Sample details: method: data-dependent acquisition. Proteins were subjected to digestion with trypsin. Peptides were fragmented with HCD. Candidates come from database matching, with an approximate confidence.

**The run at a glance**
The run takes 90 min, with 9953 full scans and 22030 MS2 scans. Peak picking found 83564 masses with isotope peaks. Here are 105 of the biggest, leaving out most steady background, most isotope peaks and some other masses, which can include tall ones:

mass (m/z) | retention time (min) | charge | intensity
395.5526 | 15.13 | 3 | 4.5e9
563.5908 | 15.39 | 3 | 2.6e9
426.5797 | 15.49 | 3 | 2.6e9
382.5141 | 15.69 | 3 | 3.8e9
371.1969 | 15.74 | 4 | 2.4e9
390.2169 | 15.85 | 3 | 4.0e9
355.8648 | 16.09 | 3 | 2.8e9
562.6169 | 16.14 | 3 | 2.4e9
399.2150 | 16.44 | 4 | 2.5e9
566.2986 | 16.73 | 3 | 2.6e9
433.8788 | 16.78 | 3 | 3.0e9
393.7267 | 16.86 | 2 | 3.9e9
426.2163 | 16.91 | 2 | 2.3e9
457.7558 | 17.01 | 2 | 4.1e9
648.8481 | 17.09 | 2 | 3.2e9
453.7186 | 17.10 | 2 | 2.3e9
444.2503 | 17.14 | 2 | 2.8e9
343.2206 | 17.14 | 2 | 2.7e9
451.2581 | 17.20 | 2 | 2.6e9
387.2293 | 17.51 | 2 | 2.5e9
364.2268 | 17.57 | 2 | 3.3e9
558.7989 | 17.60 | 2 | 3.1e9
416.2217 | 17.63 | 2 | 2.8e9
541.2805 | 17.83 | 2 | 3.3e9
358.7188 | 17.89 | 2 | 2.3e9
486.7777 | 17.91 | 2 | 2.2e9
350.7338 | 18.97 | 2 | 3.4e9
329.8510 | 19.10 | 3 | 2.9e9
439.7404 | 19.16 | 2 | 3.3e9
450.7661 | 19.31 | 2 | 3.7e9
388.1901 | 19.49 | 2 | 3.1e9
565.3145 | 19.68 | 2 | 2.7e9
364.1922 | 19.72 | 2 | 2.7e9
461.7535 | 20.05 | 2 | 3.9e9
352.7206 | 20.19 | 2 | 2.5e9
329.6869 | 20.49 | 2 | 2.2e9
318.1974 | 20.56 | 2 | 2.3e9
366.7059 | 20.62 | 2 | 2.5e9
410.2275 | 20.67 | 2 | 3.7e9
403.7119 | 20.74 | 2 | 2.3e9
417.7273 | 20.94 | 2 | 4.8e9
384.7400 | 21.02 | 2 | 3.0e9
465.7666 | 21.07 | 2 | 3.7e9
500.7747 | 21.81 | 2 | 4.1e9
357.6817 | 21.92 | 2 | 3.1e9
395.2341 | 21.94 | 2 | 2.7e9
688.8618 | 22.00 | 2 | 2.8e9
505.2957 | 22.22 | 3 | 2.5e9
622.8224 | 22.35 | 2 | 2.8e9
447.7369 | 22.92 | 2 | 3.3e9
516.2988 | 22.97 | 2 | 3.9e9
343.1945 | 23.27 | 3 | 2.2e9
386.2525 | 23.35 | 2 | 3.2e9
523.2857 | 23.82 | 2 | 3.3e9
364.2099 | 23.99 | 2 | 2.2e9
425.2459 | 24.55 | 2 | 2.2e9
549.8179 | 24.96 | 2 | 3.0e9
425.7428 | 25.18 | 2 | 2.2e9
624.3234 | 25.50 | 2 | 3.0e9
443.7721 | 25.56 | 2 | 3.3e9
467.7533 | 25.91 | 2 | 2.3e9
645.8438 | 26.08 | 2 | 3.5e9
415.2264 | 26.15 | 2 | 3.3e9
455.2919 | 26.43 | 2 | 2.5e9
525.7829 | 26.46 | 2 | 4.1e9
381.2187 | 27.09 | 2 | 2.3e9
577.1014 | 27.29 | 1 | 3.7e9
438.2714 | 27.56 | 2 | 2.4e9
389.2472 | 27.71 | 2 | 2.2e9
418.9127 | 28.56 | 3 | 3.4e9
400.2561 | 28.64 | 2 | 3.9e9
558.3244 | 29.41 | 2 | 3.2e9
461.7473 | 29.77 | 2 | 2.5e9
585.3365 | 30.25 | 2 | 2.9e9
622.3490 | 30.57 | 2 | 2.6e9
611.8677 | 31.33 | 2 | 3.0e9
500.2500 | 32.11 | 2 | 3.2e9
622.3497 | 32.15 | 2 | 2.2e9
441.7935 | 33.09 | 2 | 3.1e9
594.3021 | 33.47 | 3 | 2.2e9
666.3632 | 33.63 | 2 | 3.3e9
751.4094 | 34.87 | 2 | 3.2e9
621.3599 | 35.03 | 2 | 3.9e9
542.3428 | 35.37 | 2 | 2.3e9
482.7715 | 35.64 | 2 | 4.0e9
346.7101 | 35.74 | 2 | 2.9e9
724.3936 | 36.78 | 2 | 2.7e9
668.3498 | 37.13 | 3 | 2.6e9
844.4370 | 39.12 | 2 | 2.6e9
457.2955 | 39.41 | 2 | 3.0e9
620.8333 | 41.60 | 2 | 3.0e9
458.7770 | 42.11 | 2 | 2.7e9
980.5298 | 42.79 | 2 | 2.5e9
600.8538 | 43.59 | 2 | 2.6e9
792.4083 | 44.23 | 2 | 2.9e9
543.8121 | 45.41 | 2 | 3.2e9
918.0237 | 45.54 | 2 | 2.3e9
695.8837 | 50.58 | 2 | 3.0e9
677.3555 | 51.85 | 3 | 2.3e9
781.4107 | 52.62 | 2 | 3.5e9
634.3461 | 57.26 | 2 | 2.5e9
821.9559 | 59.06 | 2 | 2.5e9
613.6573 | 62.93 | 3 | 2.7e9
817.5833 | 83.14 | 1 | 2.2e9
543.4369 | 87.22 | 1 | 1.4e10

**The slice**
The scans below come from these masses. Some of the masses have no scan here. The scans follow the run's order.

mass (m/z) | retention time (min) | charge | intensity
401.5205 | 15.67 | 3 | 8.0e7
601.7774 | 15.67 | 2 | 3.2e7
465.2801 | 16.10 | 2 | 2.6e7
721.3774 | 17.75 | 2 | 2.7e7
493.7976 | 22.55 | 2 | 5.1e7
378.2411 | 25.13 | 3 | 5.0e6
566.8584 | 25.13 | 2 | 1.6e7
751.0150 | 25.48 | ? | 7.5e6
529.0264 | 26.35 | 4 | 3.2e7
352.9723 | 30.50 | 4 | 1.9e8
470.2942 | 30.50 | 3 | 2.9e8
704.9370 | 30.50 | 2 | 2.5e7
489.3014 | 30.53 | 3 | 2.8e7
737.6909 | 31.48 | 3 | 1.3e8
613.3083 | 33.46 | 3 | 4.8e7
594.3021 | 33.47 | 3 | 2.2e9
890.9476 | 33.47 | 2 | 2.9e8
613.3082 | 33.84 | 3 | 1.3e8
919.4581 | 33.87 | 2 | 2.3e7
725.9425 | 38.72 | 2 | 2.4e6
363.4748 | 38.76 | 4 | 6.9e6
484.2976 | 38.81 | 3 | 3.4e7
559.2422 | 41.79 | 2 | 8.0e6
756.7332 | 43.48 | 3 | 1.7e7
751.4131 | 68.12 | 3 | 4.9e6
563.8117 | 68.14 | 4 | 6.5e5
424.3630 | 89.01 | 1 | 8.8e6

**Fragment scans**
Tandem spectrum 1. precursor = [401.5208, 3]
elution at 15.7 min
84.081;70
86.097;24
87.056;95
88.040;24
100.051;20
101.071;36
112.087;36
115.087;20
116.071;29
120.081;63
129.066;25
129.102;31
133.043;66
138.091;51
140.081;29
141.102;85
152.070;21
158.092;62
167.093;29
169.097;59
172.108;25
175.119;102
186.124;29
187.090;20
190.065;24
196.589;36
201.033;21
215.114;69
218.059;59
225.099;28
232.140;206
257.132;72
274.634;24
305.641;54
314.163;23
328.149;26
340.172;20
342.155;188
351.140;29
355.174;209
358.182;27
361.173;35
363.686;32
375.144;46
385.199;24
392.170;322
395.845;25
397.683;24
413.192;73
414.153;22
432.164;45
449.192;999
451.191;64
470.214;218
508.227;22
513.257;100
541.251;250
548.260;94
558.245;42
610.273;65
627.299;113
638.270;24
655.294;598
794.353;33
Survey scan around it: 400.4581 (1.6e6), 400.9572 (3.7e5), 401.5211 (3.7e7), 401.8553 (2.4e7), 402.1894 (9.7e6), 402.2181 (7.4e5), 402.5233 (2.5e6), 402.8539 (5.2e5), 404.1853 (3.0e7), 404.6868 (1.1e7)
Interpreted peaks: y1 +R 175.119, y2 +G 232.140, y3 +C(+57.02) 392.170, y3^2 196.589, y4 +G 449.192, y4^2 225.099, y5 +V 548.260, y5^2 274.634, b2 +(+57.02)-FH 342.155, b3 +A 413.192, b4 +G 470.214, b5 +A 541.251, b6 +N 655.294, b6^2 328.149, y1-NH3 158.092, y2-NH3 215.114, y3-NH3 375.144, y4-NH3 432.164, b6-NH3 638.270, b8-NH3 794.353, b8-NH3^2 397.683, a2 314.163, a3 385.199, a5 513.257, a6 627.299, parent-NH3^3 395.845, AG-CO internal 101.071, AG internal 129.066, GC(+57.02)-CO internal 190.065, GC(+57.02) internal 218.059, immonium N 87.056, immonium R-NH3 112.087, immonium F 120.081, immonium C(cam) 133.043
Best candidate: (+57.02)-FHAGANVGC(+57.02)GR (about even); alternatively FH(+57.02)AGANVGC(+57.02)GR (less likely)

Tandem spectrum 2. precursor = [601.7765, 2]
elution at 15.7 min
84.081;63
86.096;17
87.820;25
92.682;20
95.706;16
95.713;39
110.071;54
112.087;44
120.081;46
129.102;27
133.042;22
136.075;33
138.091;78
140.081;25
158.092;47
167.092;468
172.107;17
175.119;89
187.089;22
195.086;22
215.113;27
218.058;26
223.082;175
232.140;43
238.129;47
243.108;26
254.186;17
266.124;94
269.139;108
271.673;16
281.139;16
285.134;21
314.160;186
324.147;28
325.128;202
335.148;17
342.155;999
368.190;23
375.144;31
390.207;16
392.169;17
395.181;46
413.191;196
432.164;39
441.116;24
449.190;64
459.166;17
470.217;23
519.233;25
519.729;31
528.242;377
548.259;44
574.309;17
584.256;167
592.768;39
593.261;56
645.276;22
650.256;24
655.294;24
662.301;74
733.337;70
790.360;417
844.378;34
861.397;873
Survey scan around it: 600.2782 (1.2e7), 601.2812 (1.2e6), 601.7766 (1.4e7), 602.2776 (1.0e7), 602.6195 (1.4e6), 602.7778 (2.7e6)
Interpreted peaks: y1 +R 175.119, y2 +G 232.140, y3 +C(+57.02) 392.169, y4 +G 449.190, y5 +V 548.259, y6 +N 662.301, y7 +A 733.337, y8 +G 790.360, y9 +A 861.397, y10^2 +H(+57.02) 528.242, b2 +FH(+57.02) 342.155, b3 +A 413.191, b4 +G 470.217, b6 +AN 655.294, y1-NH3 158.092, y2-NH3 215.113, y3-NH3 375.144, y4-NH3 432.164, y6-NH3 645.276, y10-NH3^2 519.729, b2-H2O 324.147, b3-H2O 395.181, a2 314.160, parent-H2O^2 592.768, parent-NH3^2 593.261, GC(+57.02) internal 218.058, H(+57.02)A-CO internal 238.129, GAN internal 243.108, H(+57.02)A internal 266.124, immonium H 110.071, immonium R-NH3 112.087, immonium F 120.081, immonium C(cam) 133.042
Best candidate: FH(+57.02)AGANVGC(+57.02)GR (highly likely)

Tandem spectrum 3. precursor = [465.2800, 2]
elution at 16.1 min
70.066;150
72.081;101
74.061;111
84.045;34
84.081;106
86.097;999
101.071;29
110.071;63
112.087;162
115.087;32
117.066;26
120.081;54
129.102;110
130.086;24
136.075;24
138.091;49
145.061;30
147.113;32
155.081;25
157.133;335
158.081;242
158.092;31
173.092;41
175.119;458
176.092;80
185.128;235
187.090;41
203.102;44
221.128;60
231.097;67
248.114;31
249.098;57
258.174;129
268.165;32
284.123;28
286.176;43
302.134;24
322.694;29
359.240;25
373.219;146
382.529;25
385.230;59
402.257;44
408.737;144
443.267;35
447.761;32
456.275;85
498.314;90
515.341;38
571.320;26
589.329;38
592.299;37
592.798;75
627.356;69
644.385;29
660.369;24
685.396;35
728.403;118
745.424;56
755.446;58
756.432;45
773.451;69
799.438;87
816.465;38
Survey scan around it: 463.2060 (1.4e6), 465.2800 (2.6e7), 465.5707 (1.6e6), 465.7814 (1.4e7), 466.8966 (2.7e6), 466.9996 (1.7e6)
Interpreted peaks: none
Best candidate: no reliable match

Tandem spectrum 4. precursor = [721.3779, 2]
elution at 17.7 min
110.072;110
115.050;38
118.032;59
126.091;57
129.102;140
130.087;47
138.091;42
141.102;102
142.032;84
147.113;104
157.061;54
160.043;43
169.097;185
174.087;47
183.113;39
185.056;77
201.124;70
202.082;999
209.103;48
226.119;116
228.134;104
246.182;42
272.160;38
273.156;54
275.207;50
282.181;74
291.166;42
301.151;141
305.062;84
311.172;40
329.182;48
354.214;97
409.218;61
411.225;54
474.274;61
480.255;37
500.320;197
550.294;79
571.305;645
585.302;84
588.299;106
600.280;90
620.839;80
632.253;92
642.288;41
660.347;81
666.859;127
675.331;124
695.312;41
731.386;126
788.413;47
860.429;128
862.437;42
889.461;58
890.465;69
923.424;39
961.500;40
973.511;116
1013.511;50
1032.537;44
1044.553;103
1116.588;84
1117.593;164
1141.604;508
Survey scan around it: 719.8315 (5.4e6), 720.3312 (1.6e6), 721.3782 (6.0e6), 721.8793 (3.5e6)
Interpreted peaks: y1 +K 147.113, y2 +V 246.182, y4 +PM 474.274, y8 862.437, y9 +V 961.500, y10 +A 1032.537, y11^2 +H 585.302, b2 +TK(+42.01) 272.160, b3 +H 409.218, b4 +A 480.255, y1-H2O 129.102, y1-NH3 130.087, immonium H 110.072, immonium K(ac)-NH3 126.091
Best candidate: TK(+42.01)HAVTEASPMVK via the M+1 peak (more likely than not); alternatively (+42.01)-TKHAVTEASPMVK via the M+1 peak (less likely)

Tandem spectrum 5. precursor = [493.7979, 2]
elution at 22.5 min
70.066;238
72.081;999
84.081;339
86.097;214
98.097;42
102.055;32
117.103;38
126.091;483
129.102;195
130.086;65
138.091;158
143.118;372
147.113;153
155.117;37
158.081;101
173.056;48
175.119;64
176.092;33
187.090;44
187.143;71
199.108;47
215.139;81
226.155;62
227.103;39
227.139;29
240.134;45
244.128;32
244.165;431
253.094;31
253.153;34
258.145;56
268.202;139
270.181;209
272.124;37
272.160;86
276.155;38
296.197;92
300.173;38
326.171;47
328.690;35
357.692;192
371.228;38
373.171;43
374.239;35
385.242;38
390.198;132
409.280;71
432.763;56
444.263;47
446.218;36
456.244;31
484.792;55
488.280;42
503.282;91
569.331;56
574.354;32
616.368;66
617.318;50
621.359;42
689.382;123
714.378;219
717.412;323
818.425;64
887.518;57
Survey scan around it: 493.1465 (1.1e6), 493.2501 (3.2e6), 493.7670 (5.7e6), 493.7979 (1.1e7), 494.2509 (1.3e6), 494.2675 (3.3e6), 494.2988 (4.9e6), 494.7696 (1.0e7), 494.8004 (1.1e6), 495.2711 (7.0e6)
Interpreted peaks: y1 +K 147.113, y2 +E 276.155, y3 +N 390.198, y4 +L 503.282, y5 +L 616.368, y6 +T 717.412, y7 +K(+42.01) 887.518, y7^2 444.263, b2 +VK(+42.01) 270.181, b3 +T 371.228, y1-H2O 129.102, y1-NH3 130.086, y2-H2O 258.145, y3-NH3 373.171, y5-NH3^2 300.173, b2-NH3 253.153, parent-H2O^2 484.792, K(+42.01)TL internal 385.242, immonium V 72.081, immonium K-NH3 84.081, immonium L/I 86.097, immonium E 102.055, immonium K(ac)-NH3 126.091, immonium K(ac) 143.118
Best candidate: VK(+42.01)TLLNEK (highly likely)

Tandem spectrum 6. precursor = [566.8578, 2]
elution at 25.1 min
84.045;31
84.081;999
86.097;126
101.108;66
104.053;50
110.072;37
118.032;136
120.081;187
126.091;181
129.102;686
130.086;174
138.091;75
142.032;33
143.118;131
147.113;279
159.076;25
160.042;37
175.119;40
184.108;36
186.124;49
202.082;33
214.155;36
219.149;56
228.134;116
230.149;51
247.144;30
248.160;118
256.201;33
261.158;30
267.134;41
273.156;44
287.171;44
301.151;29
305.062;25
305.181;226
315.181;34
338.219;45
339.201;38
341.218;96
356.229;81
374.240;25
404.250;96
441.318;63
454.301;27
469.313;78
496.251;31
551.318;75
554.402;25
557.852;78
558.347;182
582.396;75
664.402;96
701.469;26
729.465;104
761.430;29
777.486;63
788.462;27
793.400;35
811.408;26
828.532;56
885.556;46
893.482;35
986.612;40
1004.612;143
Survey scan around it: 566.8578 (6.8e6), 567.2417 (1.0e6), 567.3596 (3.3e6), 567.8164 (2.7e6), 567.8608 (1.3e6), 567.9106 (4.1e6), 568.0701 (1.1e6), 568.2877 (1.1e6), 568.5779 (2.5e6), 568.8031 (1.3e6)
Interpreted peaks: y1 +K 147.113, y2 +T 248.160, y3 +G 305.181, y4 +V 404.250, y5 +F 551.318, y6 +L 664.402, y7 +I 777.486, y9 +GK(+42.01) 1004.612, b2 +KG 186.124, b3 +K(+42.01) 356.229, b4 +I 469.313, b5 +L 582.396, b6 +F 729.465, b7 +V 828.532, b8 +G 885.556, y1-H2O 129.102, y1-NH3 130.086, y2-H2O 230.149, y3-H2O 287.171, b3-H2O 338.219, b3-NH3 339.201, a1 101.108, a4 441.318, a5 554.402, a6 701.469, parent-H2O^2 557.852, parent-NH3^2 558.347, GT internal 159.076, FV-CO internal 219.149, GK(+42.01) internal 228.134, FV internal 247.144, LF internal 261.158, GK(+42.01)I internal 341.218, ILF internal 374.240, GK(+42.01)IL internal 454.301, immonium K-NH3 84.081, immonium L/I 86.097, immonium F 120.081, immonium K(ac)-NH3 126.091, immonium K(ac) 143.118
Best candidate: KGK(+42.01)ILFVGTK (highly likely)

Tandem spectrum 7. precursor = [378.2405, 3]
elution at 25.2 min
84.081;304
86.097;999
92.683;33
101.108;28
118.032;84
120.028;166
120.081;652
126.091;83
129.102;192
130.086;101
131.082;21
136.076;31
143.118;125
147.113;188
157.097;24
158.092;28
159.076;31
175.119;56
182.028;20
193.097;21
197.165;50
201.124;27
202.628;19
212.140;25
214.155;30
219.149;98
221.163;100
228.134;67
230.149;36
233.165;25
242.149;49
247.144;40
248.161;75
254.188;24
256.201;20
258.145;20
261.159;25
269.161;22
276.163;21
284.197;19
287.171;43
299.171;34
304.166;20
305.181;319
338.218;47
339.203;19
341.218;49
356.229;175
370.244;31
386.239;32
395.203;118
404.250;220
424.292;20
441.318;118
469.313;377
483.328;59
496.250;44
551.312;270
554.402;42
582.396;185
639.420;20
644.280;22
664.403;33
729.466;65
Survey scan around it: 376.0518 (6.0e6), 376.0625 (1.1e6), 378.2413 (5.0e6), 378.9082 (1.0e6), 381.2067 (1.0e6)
Same neutral mass as scan 6, in a different charge state and at about the same time. A modification may sit on another residue here, which would move the fragments between the two sites. Shared peaks include that scan's b4, b5, b6, y1, y2, y3, y4 and y6.
Interpreted peaks: y1 +K 147.113, y2 +T 248.161, y3 +G 305.181, y4 +V 404.250, y4^2 202.628, y5^2 +F 276.163, y6 +L 664.403, b2 +K(+42.01)G 228.134, b3 +K 356.229, b4 +I 469.313, b5 +L 582.396, b6 +F 729.466, y1-H2O 129.102, y1-NH3 130.086, y2-H2O 230.149, y3-H2O 287.171, y4-H2O 386.239, b3-H2O 338.218, b3-NH3 339.203, a1 143.118, a4 441.318, a5 554.402, GT-CO internal 131.082, VG internal 157.097, GT internal 159.076, FV-CO internal 219.149, LF-CO internal 233.165, FV internal 247.144, VGT internal 258.145, LF internal 261.159, FVG internal 304.166, immonium K-NH3 84.081, immonium L/I 86.097, immonium K 101.108, immonium F 120.081, immonium K(ac)-NH3 126.091
Best candidate: K(+42.01)GKILFVGTK (more likely than not); alternatively KGK(+42.01)ILFVGTK (less likely)

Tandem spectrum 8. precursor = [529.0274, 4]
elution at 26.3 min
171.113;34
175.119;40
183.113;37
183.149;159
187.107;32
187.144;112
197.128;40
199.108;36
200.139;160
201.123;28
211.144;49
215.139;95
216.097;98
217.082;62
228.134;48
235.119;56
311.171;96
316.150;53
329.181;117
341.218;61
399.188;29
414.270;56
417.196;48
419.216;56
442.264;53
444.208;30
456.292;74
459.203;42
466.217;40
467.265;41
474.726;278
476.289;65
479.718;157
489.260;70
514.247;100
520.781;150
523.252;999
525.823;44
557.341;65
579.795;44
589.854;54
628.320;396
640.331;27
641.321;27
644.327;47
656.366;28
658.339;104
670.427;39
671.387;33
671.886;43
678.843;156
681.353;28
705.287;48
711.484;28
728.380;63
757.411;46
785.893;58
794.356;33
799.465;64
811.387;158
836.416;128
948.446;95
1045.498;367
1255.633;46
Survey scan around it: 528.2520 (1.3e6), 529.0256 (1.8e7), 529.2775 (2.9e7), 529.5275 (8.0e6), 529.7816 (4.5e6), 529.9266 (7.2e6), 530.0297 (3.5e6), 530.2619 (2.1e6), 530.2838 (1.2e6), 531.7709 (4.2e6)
Interpreted peaks: y3 +PPK 341.218, y3^2 171.113, y7 811.387, y8 +H 948.446, y8^2 474.726, y9 +P 1045.498, y9^2 523.252, y10^2 +I 579.795, y11 +P 1255.633, y11^2 628.320, y11^3 419.216, y12^2 +T 678.843, y13^2 +V 728.380, y14^2 +D 785.893, y15^2 +T 836.416, b2 +IT 215.139, b3 +N 329.181, b4 +I 442.264, b6 +TD 658.339, b7 +V 757.411, y7-NH3 794.356, y8-NH3^2 466.217, b2-H2O 197.128, b3-H2O 311.171, b6-H2O 640.331, a2 187.144, a4 414.270, VT-H2O internal 183.113, PI-CO internal 183.149, TP internal 199.108, NI-CO internal 200.139, VT internal 201.123, PI internal 211.144, TN internal 216.097, TD internal 217.082, NI internal 228.134, PH internal 235.119, TDV internal 316.150, TDVT internal 417.196, NITD internal 444.208, PHN(-17.03)GC(+57.02)R internal 705.287
Best candidate: ITNITDVTPIPHN(-17.03)GC(+57.02)RPPK (more likely than not)

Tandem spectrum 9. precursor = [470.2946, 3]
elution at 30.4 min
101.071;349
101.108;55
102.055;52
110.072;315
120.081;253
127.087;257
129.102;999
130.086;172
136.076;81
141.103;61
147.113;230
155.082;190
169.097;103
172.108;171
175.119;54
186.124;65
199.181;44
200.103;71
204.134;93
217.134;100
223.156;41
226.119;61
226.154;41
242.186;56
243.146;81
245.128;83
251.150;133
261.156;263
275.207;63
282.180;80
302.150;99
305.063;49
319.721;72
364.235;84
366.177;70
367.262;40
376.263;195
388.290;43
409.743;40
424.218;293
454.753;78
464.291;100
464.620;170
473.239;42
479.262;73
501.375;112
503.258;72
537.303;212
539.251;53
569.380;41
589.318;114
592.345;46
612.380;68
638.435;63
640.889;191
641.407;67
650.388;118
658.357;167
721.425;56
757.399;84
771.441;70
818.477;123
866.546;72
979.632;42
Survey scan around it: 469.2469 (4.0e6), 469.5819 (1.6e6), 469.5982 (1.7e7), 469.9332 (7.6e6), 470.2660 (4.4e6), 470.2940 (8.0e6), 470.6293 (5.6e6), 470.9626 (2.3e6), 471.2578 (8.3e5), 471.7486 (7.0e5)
Interpreted peaks: y1 +K 147.113, y2 +K 275.207, y3 +L 388.290, y4 +L 501.375, y5 +H 638.435, y5^2 319.721, y6^2 +L 376.263, y7 +D 866.546, y8 +I 979.632, y10^2 +PF 612.380, y11^2 +G 640.889, b2 +KG 186.124, b6 658.357, b7 +L 771.441, b8^2 +H 454.753, y1-H2O 129.102, y1-NH3 130.086, b2-NH3 169.097, a1 101.108, parent-H2O^3 464.291, parent-NH3^3 464.620, GPF internal 302.150, LHL internal 364.235, DLH internal 366.177, PFID internal 473.239, IDLH internal 479.262, immonium H 110.072, immonium F 120.081
Best candidate: KGPFIDLHLLKK (almost certain)

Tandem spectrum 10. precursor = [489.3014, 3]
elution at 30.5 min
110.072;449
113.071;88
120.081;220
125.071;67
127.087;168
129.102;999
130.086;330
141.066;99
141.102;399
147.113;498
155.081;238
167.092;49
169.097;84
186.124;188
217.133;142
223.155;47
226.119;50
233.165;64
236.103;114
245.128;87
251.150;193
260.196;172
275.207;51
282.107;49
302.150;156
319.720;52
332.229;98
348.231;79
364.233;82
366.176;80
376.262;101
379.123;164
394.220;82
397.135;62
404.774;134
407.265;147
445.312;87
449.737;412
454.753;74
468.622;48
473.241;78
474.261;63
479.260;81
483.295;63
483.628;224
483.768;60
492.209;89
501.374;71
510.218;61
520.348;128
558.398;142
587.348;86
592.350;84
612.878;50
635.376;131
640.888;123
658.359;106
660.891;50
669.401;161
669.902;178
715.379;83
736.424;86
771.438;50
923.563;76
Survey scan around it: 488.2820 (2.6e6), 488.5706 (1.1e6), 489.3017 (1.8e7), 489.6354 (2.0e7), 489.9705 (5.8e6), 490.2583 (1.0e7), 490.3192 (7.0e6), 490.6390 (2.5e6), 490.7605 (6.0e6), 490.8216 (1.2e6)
Interpreted peaks: none
Best candidate: no confident match

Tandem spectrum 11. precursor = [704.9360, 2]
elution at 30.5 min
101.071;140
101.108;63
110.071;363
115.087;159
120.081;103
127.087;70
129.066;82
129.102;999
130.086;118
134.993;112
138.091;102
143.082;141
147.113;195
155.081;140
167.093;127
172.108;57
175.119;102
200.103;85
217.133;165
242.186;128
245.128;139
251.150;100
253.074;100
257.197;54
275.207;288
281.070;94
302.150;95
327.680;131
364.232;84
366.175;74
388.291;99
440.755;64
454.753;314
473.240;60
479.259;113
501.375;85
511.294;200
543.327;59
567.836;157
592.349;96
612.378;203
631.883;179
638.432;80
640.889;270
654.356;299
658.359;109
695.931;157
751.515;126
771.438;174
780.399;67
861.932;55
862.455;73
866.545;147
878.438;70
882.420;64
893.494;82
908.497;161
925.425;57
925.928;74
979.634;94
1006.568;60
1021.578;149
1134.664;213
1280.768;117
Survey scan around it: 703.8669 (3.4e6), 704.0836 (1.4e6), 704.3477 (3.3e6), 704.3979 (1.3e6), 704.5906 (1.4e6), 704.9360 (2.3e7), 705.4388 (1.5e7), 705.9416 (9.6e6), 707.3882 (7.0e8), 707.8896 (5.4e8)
The same neutral mass as scan 9, at another charge and at about the same time. Shared peaks include that scan's y2, y3, y4, y5, y7, y8, y10^2 and y11^2.
Interpreted peaks: y1 +K 147.113, y2 +K 275.207, y3 +L 388.291, y4 +L 501.375, y5 +H 638.432, y6 +L 751.515, y7 +D 866.545, y8 +I 979.634, y10^2 +PF 612.378, y11 +G 1280.768, y11^2 640.889, b5 543.327, b6 +D 658.359, b7 +L 771.438, b8 +H 908.497, b8^2 454.753, b9 +L 1021.578, b9^2 511.294, b10 +L 1134.664, b10^2 567.836, b11^2 +K 631.883, y1-H2O 129.102, y1-NH3 130.086, y2-H2O 257.197, a1 101.108, parent-H2O^2 695.931, GP-CO internal 127.087, GP internal 155.081, PF-CO internal 217.133, LK internal 242.186, PF internal 245.128, LH internal 251.150, GPF internal 302.150, LHL internal 364.232, DLH internal 366.175, PFID internal 473.240, IDLH internal 479.259, immonium H 110.071, immonium F 120.081
Best candidate: KGPFIDLHLLKK (almost certain)

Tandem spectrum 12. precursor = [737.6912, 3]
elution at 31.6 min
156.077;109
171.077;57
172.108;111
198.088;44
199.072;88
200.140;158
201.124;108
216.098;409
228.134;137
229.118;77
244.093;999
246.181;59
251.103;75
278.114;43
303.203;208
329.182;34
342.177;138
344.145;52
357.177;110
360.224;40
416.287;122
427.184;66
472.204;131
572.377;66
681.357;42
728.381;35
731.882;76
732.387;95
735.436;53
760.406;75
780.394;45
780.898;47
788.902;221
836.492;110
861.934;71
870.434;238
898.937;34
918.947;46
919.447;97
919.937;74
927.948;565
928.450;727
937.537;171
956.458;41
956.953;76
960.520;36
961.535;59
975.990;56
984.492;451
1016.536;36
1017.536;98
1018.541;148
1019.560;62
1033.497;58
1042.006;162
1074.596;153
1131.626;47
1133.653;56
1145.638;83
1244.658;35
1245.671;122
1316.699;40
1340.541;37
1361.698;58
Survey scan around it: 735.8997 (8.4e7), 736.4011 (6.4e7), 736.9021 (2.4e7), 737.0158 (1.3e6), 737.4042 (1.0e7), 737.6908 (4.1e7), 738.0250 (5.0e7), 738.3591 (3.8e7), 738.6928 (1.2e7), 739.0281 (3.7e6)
Interpreted peaks: y2 +VK 246.181, y3 +G 303.203, y4 +I 416.287, y6 +GV 572.377, y7 +Y 735.436, y8 +T 836.492, y9 +T 937.537, y10 +H 1074.596, y11 +A 1145.638, y13 +SE 1361.698, y13^2 681.357, y14^2 +T 731.882, y15^2 +N 788.902, y16^2 +Y 870.434, y17^2 +D 927.948, y18^2 +I 984.492, y19^2 +D 1042.006, b2 +(+57.02)-AD 244.093, b3 +I 357.177, b4 +D 472.204, y15-NH3^2 780.394, y17-H2O^2 918.947, y19-NH3^2 1033.497, a2 216.098, a3 329.182, DI-CO internal 201.124, DI internal 229.118, YN internal 278.114, DID internal 344.145, y14^2 isotope 732.387, y15-NH3^2 isotope 780.898, y17-H2O^2 isotope 919.447, y17^2 isotope 928.450
Best candidate: (+57.02)-ADIDYNTSEAHTTYGVIGVK (more likely than not); alternatively AD(+57.02)IDYNTSEAHTTYGVIGVK (less likely); alternatively AD(+57.02)IDYNTSEAHTTYGVLGVK (less likely)

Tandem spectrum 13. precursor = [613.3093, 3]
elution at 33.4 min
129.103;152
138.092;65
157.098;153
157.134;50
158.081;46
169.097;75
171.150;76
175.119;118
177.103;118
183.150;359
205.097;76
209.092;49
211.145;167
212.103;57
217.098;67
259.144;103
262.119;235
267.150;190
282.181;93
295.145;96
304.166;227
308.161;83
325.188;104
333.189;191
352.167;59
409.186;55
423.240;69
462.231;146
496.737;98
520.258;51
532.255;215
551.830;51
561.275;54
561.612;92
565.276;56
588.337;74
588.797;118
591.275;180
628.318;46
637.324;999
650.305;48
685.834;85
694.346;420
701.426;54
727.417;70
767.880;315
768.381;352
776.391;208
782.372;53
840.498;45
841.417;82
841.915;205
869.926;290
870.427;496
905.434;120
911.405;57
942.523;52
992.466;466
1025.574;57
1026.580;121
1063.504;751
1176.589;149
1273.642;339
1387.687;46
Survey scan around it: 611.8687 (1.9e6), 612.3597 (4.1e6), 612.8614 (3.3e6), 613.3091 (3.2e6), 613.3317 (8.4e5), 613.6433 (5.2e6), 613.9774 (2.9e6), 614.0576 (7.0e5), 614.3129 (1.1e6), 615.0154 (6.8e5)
Interpreted peaks: y1 +R 175.119, y3 +GT 333.189, y4 +E 462.231, y5 +E 591.275, y6 +K(+57.02) 776.391, y7 +E 905.434, y8 +S 992.466, y8^2 496.737, y9 +A 1063.504, y9^2 532.255, y10 +I 1176.589, y10^2 588.797, y11 +P 1273.642, y11^2 637.324, y12 +N 1387.687, y12^2 694.346, y13^2 +F 767.880, y14^2 +F 841.417, y14^3 561.275, y15^2 +G 869.926, b2 +VG 157.098, b3 +F 304.166, b5 +FN 565.276, y11-H2O^2 628.318, y12-NH3^2 685.834, a2 129.103, GF-CO internal 177.103, PI-CO internal 183.150, GF internal 205.097, PI internal 211.145, NP internal 212.103, FN internal 262.119, FF-CO internal 267.150, PIA internal 282.181, FF internal 295.145, NPI internal 325.188, GFF internal 352.167, FFN internal 409.186, y14^3 isotope 561.612, y13^2 isotope 768.381, y15^2 isotope 870.427
Best candidate: VGFFNPIASEK(+57.02)EEGTR (highly likely)

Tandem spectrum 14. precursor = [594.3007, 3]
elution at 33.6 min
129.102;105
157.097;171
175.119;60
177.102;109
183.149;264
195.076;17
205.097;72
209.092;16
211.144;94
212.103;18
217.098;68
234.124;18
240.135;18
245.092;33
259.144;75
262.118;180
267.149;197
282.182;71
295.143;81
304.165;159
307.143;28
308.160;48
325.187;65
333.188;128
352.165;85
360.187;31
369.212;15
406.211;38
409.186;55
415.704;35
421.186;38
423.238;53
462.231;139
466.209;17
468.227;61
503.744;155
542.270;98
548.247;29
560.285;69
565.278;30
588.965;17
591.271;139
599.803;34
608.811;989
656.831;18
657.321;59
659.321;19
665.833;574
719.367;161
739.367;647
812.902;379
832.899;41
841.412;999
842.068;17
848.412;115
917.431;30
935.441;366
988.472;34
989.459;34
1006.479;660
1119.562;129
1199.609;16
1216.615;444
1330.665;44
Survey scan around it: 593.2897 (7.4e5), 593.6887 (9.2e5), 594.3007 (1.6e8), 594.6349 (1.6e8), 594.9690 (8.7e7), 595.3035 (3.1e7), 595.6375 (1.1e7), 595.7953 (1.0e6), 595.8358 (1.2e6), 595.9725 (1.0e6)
Relative to scan 13, this peptide measures about 57.03 Da lighter. Shared peaks include scan 13's b2, b3, b5, y1, y3, y4 and y5. Shifted by that mass, divided by the ion's charge: scan 13's y6 to 719.367, y7 to 848.412, y8 to 935.441, y8^2 to 468.227, y9 to 1006.479.
Interpreted peaks: y1 +R 175.119, y3 +GT 333.188, y4 +E 462.231, y5 +E 591.271, y6 +K 719.367, y6^2 360.187, y7 +E 848.412, y8 +S 935.441, y8^2 468.227, y9 +A 1006.479, y9^2 503.744, y10 +I 1119.562, y10^2 560.285, y11 +P 1216.615, y11^2 608.811, y12 +N 1330.665, y12^2 665.833, y13^2 +F 739.367, y14^2 +F 812.902, y14^3 542.270, y15^2 +G 841.412, b2 +VG 157.097, b3 +F 304.165, b5 +FN 565.278, y7-H2O^2 415.704, y8-H2O 917.431, y9-H2O 988.472, y9-NH3 989.459, y11-H2O^2 599.803, y12-H2O^2 656.831, y12-NH3^2 657.321, y15-NH3^2 832.899, b5-NH3 548.247, a2 129.102, GF-CO internal 177.102, PI-CO internal 183.149, GF internal 205.097, PI internal 211.144, NP internal 212.103, FN-CO internal 234.124, FN internal 262.118, FF-CO internal 267.149, PIA internal 282.182, FF internal 295.143, NPI internal 325.187, GFF internal 352.165, PIAS internal 369.212, FFN internal 409.186, GFFN internal 466.209
Best candidate: VGFFNPIASEKEEGTR (almost certain)

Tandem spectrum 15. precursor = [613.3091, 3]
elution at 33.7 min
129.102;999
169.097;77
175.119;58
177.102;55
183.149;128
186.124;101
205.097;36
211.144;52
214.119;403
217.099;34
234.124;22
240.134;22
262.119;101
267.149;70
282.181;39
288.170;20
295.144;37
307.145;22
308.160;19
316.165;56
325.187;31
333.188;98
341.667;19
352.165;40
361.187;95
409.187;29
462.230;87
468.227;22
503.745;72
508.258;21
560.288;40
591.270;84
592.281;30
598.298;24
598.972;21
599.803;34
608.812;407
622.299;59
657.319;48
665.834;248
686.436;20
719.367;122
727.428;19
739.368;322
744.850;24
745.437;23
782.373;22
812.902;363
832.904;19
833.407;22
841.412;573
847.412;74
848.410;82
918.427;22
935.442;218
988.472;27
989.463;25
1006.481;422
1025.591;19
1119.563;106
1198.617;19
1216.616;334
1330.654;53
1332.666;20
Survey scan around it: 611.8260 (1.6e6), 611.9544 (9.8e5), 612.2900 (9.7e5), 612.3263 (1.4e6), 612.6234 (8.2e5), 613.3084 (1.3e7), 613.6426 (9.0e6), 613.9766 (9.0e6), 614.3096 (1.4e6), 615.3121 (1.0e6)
The same precursor as scan 13 and at about the same time. A modification may sit on another residue here, which would move the fragments between the two sites. Recurring here: that scan's y1, y3, y4 and y5.
Interpreted peaks: y1 +R 175.119, y3 +GT 333.188, y4 +E 462.230, y5 +E 591.270, y6 +K 719.367, y7 +E 848.410, y8 +S 935.442, y8^2 468.227, y9 +A 1006.481, y9^2 503.745, y10^2 +I 560.288, y11 +P 1216.616, y11^2 608.812, y12 +N 1330.654, y12^2 665.834, y13^2 +F 739.368, y14^2 +F 812.902, y15^2 +G 841.412, b2 +(+57.02)-VG 214.119, b3 +F 361.187, b4 +F 508.258, b5 +N 622.299, y3-NH3 316.165, y9-H2O 988.472, y11-H2O 1198.617, y11-H2O^2 599.803, y12-NH3^2 657.319, y15-NH3^2 832.904, b13-NH3^2 744.850, a1 129.102, a2 186.124, GF-CO internal 177.102, PI-CO internal 183.149, GF internal 205.097, PI internal 211.144, FN-CO internal 234.124, FN internal 262.119, FF-CO internal 267.149, PIA internal 282.181, FF internal 295.144, NPI internal 325.187, GFF internal 352.165, FFN internal 409.187, y15-NH3^2 isotope 833.407
Best candidate: (+57.02)-VGFFNPIASEKEEGTR (highly likely)

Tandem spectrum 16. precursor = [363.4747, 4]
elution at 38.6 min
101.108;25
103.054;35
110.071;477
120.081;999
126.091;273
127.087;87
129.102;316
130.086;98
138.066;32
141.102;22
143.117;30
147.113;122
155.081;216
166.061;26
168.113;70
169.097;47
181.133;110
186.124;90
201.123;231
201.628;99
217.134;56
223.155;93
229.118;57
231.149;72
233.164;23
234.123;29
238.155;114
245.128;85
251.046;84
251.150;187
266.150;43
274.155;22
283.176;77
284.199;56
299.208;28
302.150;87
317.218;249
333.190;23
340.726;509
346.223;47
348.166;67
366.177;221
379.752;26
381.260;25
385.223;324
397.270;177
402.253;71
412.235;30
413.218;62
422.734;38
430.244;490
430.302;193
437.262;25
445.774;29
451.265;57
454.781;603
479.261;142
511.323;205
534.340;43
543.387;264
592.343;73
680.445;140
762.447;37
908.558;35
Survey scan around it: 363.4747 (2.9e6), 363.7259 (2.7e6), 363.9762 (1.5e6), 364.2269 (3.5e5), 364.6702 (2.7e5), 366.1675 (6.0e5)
Against scan 9, this peptide measures about 42.01 Da heavier. The peaks in common include that scan's b2 and y1. Shifted by that mass, divided by the ion's charge: that scan's y2 to 317.218, y3 to 430.302, y4 to 543.387, y5 to 680.445, y5^2 to 340.726.
Interpreted peaks: y1 +K 147.113, y2 +K(+42.01) 317.218, y3 +L 430.302, y4 +L 543.387, y5 +H 680.445, y5^2 340.726, y6^2 +L 397.270, y7 +D 908.558, y7^2 454.781, y8^2 +I 511.323, b2 +KG 186.124, b3 +P 283.176, b4 +F 430.244, y1-H2O 129.102, y1-NH3 130.086, y2-H2O 299.208, y7-H2O^2 445.774, b2-H2O 168.113, b2-NH3 169.097, b3-NH3 266.150, b4-H2O 412.235, b4-NH3 413.218, a1 101.108, a4 402.253, GP-CO internal 127.087, GP internal 155.081, ID-CO internal 201.123, PF-CO internal 217.134, LH-CO internal 223.155, ID internal 229.118, PF internal 245.128, LH internal 251.150, LK(+42.01) internal 284.199, GPF internal 302.150, DLH internal 366.177, IDLH internal 479.261, HLLK(+42.01) internal 534.340, immonium H 110.071, immonium F 120.081, immonium K(ac)-NH3 126.091, immonium K(ac) 143.117
Best candidate: KGPFIDLHLLK(+42.01)K (highly likely)

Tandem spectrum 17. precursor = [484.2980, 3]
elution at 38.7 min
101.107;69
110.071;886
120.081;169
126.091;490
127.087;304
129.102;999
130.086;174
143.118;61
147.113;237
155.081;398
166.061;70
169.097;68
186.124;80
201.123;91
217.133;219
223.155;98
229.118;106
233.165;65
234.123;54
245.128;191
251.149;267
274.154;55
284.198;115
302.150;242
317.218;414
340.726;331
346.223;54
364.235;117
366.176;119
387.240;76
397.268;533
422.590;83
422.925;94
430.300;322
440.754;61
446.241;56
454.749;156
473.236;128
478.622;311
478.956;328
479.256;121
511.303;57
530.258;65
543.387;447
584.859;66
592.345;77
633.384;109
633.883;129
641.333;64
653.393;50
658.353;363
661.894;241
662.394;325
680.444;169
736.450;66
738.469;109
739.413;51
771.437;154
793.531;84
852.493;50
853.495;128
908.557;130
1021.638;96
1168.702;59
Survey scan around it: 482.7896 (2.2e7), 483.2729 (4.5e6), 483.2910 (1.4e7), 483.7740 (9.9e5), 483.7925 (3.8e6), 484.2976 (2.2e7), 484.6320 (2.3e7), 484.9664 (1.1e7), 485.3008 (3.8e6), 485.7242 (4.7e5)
Same neutral mass as scan 16, at another charge and at about the same time. The peaks in common include that scan's y1, y2, y3, y4, y5, y5^2, y6^2 and y7.
Interpreted peaks: y1 +K 147.113, y2 +K(+42.01) 317.218, y3 +L 430.300, y4 +L 543.387, y5 +H 680.444, y5^2 340.726, y6 +L 793.531, y6^2 397.268, y7 +D 908.557, y8 +I 1021.638, y9 +F 1168.702, y9^2 584.859, y10^2 +P 633.384, y10^3 422.590, y11^2 +G 661.894, b2 +KG 186.124, b6 658.353, b7 +L 771.437, b8^2 +H 454.749, y1-H2O 129.102, y1-NH3 130.086, b2-NH3 169.097, b6-NH3 641.333, b8-NH3^2 446.241, a1 101.107, parent-NH3^3 478.622, GP-CO internal 127.087, GP internal 155.081, ID-CO internal 201.123, PF-CO internal 217.133, LH-CO internal 223.155, ID internal 229.118, PF internal 245.128, LH internal 251.149, LK(+42.01) internal 284.198, GPF internal 302.150, LHL internal 364.235, DLH internal 366.176, PFID internal 473.236, immonium H 110.071, immonium F 120.081, immonium K(ac)-NH3 126.091, immonium K(ac) 143.118, y10^3 isotope 422.925, parent-NH3^3 isotope 478.956, y10^2 isotope 633.883, y11^2 isotope 662.394
Best candidate: KGPFIDLHLLK(+42.01)K (highly likely)

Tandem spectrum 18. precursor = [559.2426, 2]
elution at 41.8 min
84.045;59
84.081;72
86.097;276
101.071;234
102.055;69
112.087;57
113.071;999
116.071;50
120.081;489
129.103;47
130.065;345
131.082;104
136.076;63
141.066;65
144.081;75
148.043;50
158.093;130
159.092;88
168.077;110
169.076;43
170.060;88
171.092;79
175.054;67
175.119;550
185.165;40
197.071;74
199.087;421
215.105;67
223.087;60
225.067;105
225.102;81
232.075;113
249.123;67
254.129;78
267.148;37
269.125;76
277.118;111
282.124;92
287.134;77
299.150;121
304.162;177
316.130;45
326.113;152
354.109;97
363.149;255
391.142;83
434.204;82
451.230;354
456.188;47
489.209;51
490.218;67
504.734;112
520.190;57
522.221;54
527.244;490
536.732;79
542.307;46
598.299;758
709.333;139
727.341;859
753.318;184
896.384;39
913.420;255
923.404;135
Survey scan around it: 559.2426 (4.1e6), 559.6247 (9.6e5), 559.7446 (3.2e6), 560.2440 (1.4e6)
Interpreted peaks: y1 +R 175.119, y2 +E 304.162, y3 +F 451.230, y4 +F 598.299, y5 +E 727.341, y6 +W 913.420, b2 +(+57.02)-M(+15.99)W 391.142, b3 +E 520.190, y1-NH3 158.093, y2-NH3 287.134, y3-NH3 434.204, y5-H2O 709.333, b3-CH4SO 456.188, a2 363.149, parent-CH4SO^2 527.244, EF-CO internal 249.123, EF internal 277.118, WE internal 316.130, immonium E-H2O 84.045, immonium E 102.055, immonium R-NH3 112.087, immonium F 120.081, immonium W 159.092
Best candidate: (+57.02)-M(+15.99)WEFFER (highly likely)

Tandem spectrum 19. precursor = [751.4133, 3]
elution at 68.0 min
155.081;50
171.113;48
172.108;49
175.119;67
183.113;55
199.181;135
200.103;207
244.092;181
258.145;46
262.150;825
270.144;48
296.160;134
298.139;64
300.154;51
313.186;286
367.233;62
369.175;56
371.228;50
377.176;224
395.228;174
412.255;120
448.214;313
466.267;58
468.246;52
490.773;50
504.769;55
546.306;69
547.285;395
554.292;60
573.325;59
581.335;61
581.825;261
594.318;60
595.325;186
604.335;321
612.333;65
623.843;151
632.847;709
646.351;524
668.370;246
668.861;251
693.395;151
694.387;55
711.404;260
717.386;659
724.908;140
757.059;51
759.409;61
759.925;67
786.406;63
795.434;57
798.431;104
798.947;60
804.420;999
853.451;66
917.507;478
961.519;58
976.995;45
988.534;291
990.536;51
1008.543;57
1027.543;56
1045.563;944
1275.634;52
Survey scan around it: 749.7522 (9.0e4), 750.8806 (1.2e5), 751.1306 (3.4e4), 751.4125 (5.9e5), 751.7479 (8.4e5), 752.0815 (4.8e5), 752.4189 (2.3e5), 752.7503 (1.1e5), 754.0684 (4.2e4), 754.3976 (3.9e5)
Interpreted peaks: y1 +R 175.119, y2 +S 262.150, y3 +D 377.176, y4 +A 448.214, y5 +V 547.285, y6 +V 646.351, y7 +A 717.386, y8 +S 804.420, y9 +L 917.507, y10 +A 988.534, y11 +G 1045.563, b2 +QA 200.103, b3 +I 313.186, b4 +V 412.255, b6 +AE 612.333, b7 +V 711.404, b8 +S 798.431, b10 +E(-18.01)V 1008.543, b12^2 +AK 604.335, b13^2 +G 632.847, b14^2 +A 668.370, b15^2 +L 724.908, y8-H2O 786.406, y11-H2O 1027.543, y20-H2O^2 961.519, b3-NH3 296.160, b4-NH3 395.228, b5-NH3 466.267, b6-H2O 594.318, b7-H2O 693.395, b10-H2O 990.536, b12-H2O^2 595.325, b13-H2O^2 623.843, b16-H2O^2 759.409, b17-NH3^2 795.434, a2 172.108, VA internal 171.113, SAV internal 258.145, VSE(-18.01) internal 298.139, VAE internal 300.154, SE(-18.01)VA internal 369.175, LSAV internal 371.228
Best candidate: QAIVAEVSE(-18.01)VAKGALSAVVADSR (about even); alternatively QAIVAEVS(-18.01)EVAKGALSAVVADSR (less likely)

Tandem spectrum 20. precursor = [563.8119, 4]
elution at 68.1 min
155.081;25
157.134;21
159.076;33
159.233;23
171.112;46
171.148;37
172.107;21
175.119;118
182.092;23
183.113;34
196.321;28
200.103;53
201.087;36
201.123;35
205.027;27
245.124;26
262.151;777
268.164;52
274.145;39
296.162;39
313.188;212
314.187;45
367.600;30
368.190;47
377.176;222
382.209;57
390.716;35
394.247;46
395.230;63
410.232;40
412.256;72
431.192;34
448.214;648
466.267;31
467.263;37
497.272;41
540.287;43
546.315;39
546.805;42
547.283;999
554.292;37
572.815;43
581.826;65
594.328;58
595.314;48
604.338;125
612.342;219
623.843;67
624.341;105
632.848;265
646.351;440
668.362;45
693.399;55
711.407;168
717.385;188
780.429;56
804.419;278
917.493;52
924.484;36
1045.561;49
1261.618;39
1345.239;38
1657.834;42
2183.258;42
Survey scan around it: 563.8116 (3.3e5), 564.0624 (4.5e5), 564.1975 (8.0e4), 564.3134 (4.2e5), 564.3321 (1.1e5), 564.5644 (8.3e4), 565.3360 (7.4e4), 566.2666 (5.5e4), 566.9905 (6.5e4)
Interpreted peaks: none
Best candidate: no reliable match

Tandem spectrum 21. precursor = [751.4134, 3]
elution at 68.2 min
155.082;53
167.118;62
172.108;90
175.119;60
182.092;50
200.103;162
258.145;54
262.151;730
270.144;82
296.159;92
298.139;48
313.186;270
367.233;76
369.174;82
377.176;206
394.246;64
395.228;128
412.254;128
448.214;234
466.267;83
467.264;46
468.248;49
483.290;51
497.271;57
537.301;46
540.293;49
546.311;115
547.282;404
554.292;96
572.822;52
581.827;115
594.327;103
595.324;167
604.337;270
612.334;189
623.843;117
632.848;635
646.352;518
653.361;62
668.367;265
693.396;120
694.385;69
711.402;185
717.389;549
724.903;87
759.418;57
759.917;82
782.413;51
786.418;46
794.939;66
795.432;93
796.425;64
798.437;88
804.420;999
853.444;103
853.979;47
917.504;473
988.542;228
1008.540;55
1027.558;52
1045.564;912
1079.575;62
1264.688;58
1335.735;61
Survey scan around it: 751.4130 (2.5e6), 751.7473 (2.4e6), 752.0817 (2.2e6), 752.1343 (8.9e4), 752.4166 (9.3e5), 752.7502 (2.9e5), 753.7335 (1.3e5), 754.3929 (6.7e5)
Interpreted peaks: none
Best candidate: unassigned

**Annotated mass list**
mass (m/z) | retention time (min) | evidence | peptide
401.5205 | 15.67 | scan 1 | (+57.02)-FHAGANVGC(+57.02)GR (uncertain)
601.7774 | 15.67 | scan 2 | FH(+57.02)AGANVGC(+57.02)GR
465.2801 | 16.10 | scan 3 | unknown
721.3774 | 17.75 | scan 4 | TK(+42.01)HAVTEASPMVK via the M+1 peak (uncertain)
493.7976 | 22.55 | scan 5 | VK(+42.01)TLLNEK
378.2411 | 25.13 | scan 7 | K(+42.01)GKILFVGTK (site uncertain)
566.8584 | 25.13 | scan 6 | KGK(+42.01)ILFVGTK
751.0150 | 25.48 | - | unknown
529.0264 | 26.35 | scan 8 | ITNITDVTPIPHN(-17.03)GC(+57.02)RPPK (uncertain)
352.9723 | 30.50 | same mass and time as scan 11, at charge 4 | KGPFIDLHLLKK
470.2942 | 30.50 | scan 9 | KGPFIDLHLLKK
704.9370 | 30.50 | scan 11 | KGPFIDLHLLKK
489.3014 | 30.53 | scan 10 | unknown
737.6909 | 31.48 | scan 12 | (+57.02)-ADIDYNTSEAHTTYGVIGVK (uncertain)
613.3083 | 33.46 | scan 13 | VGFFNPIASEK(+57.02)EEGTR
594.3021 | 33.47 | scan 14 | VGFFNPIASEKEEGTR
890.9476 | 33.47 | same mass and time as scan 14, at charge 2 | VGFFNPIASEKEEGTR
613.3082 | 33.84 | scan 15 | (+57.02)-VGFFNPIASEKEEGTR
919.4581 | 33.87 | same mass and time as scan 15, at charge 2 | (+57.02)-VGFFNPIASEKEEGTR
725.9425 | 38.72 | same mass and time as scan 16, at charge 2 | KGPFIDLHLLK(+42.01)K
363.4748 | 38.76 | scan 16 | KGPFIDLHLLK(+42.01)K
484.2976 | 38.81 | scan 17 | KGPFIDLHLLK(+42.01)K
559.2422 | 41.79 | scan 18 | (+57.02)-M(+15.99)WEFFER
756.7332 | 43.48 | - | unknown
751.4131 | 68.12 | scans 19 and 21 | QAIVAEVSE(-18.01)VAKGALSAVVADSR (only a guess)
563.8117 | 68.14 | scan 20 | unknown
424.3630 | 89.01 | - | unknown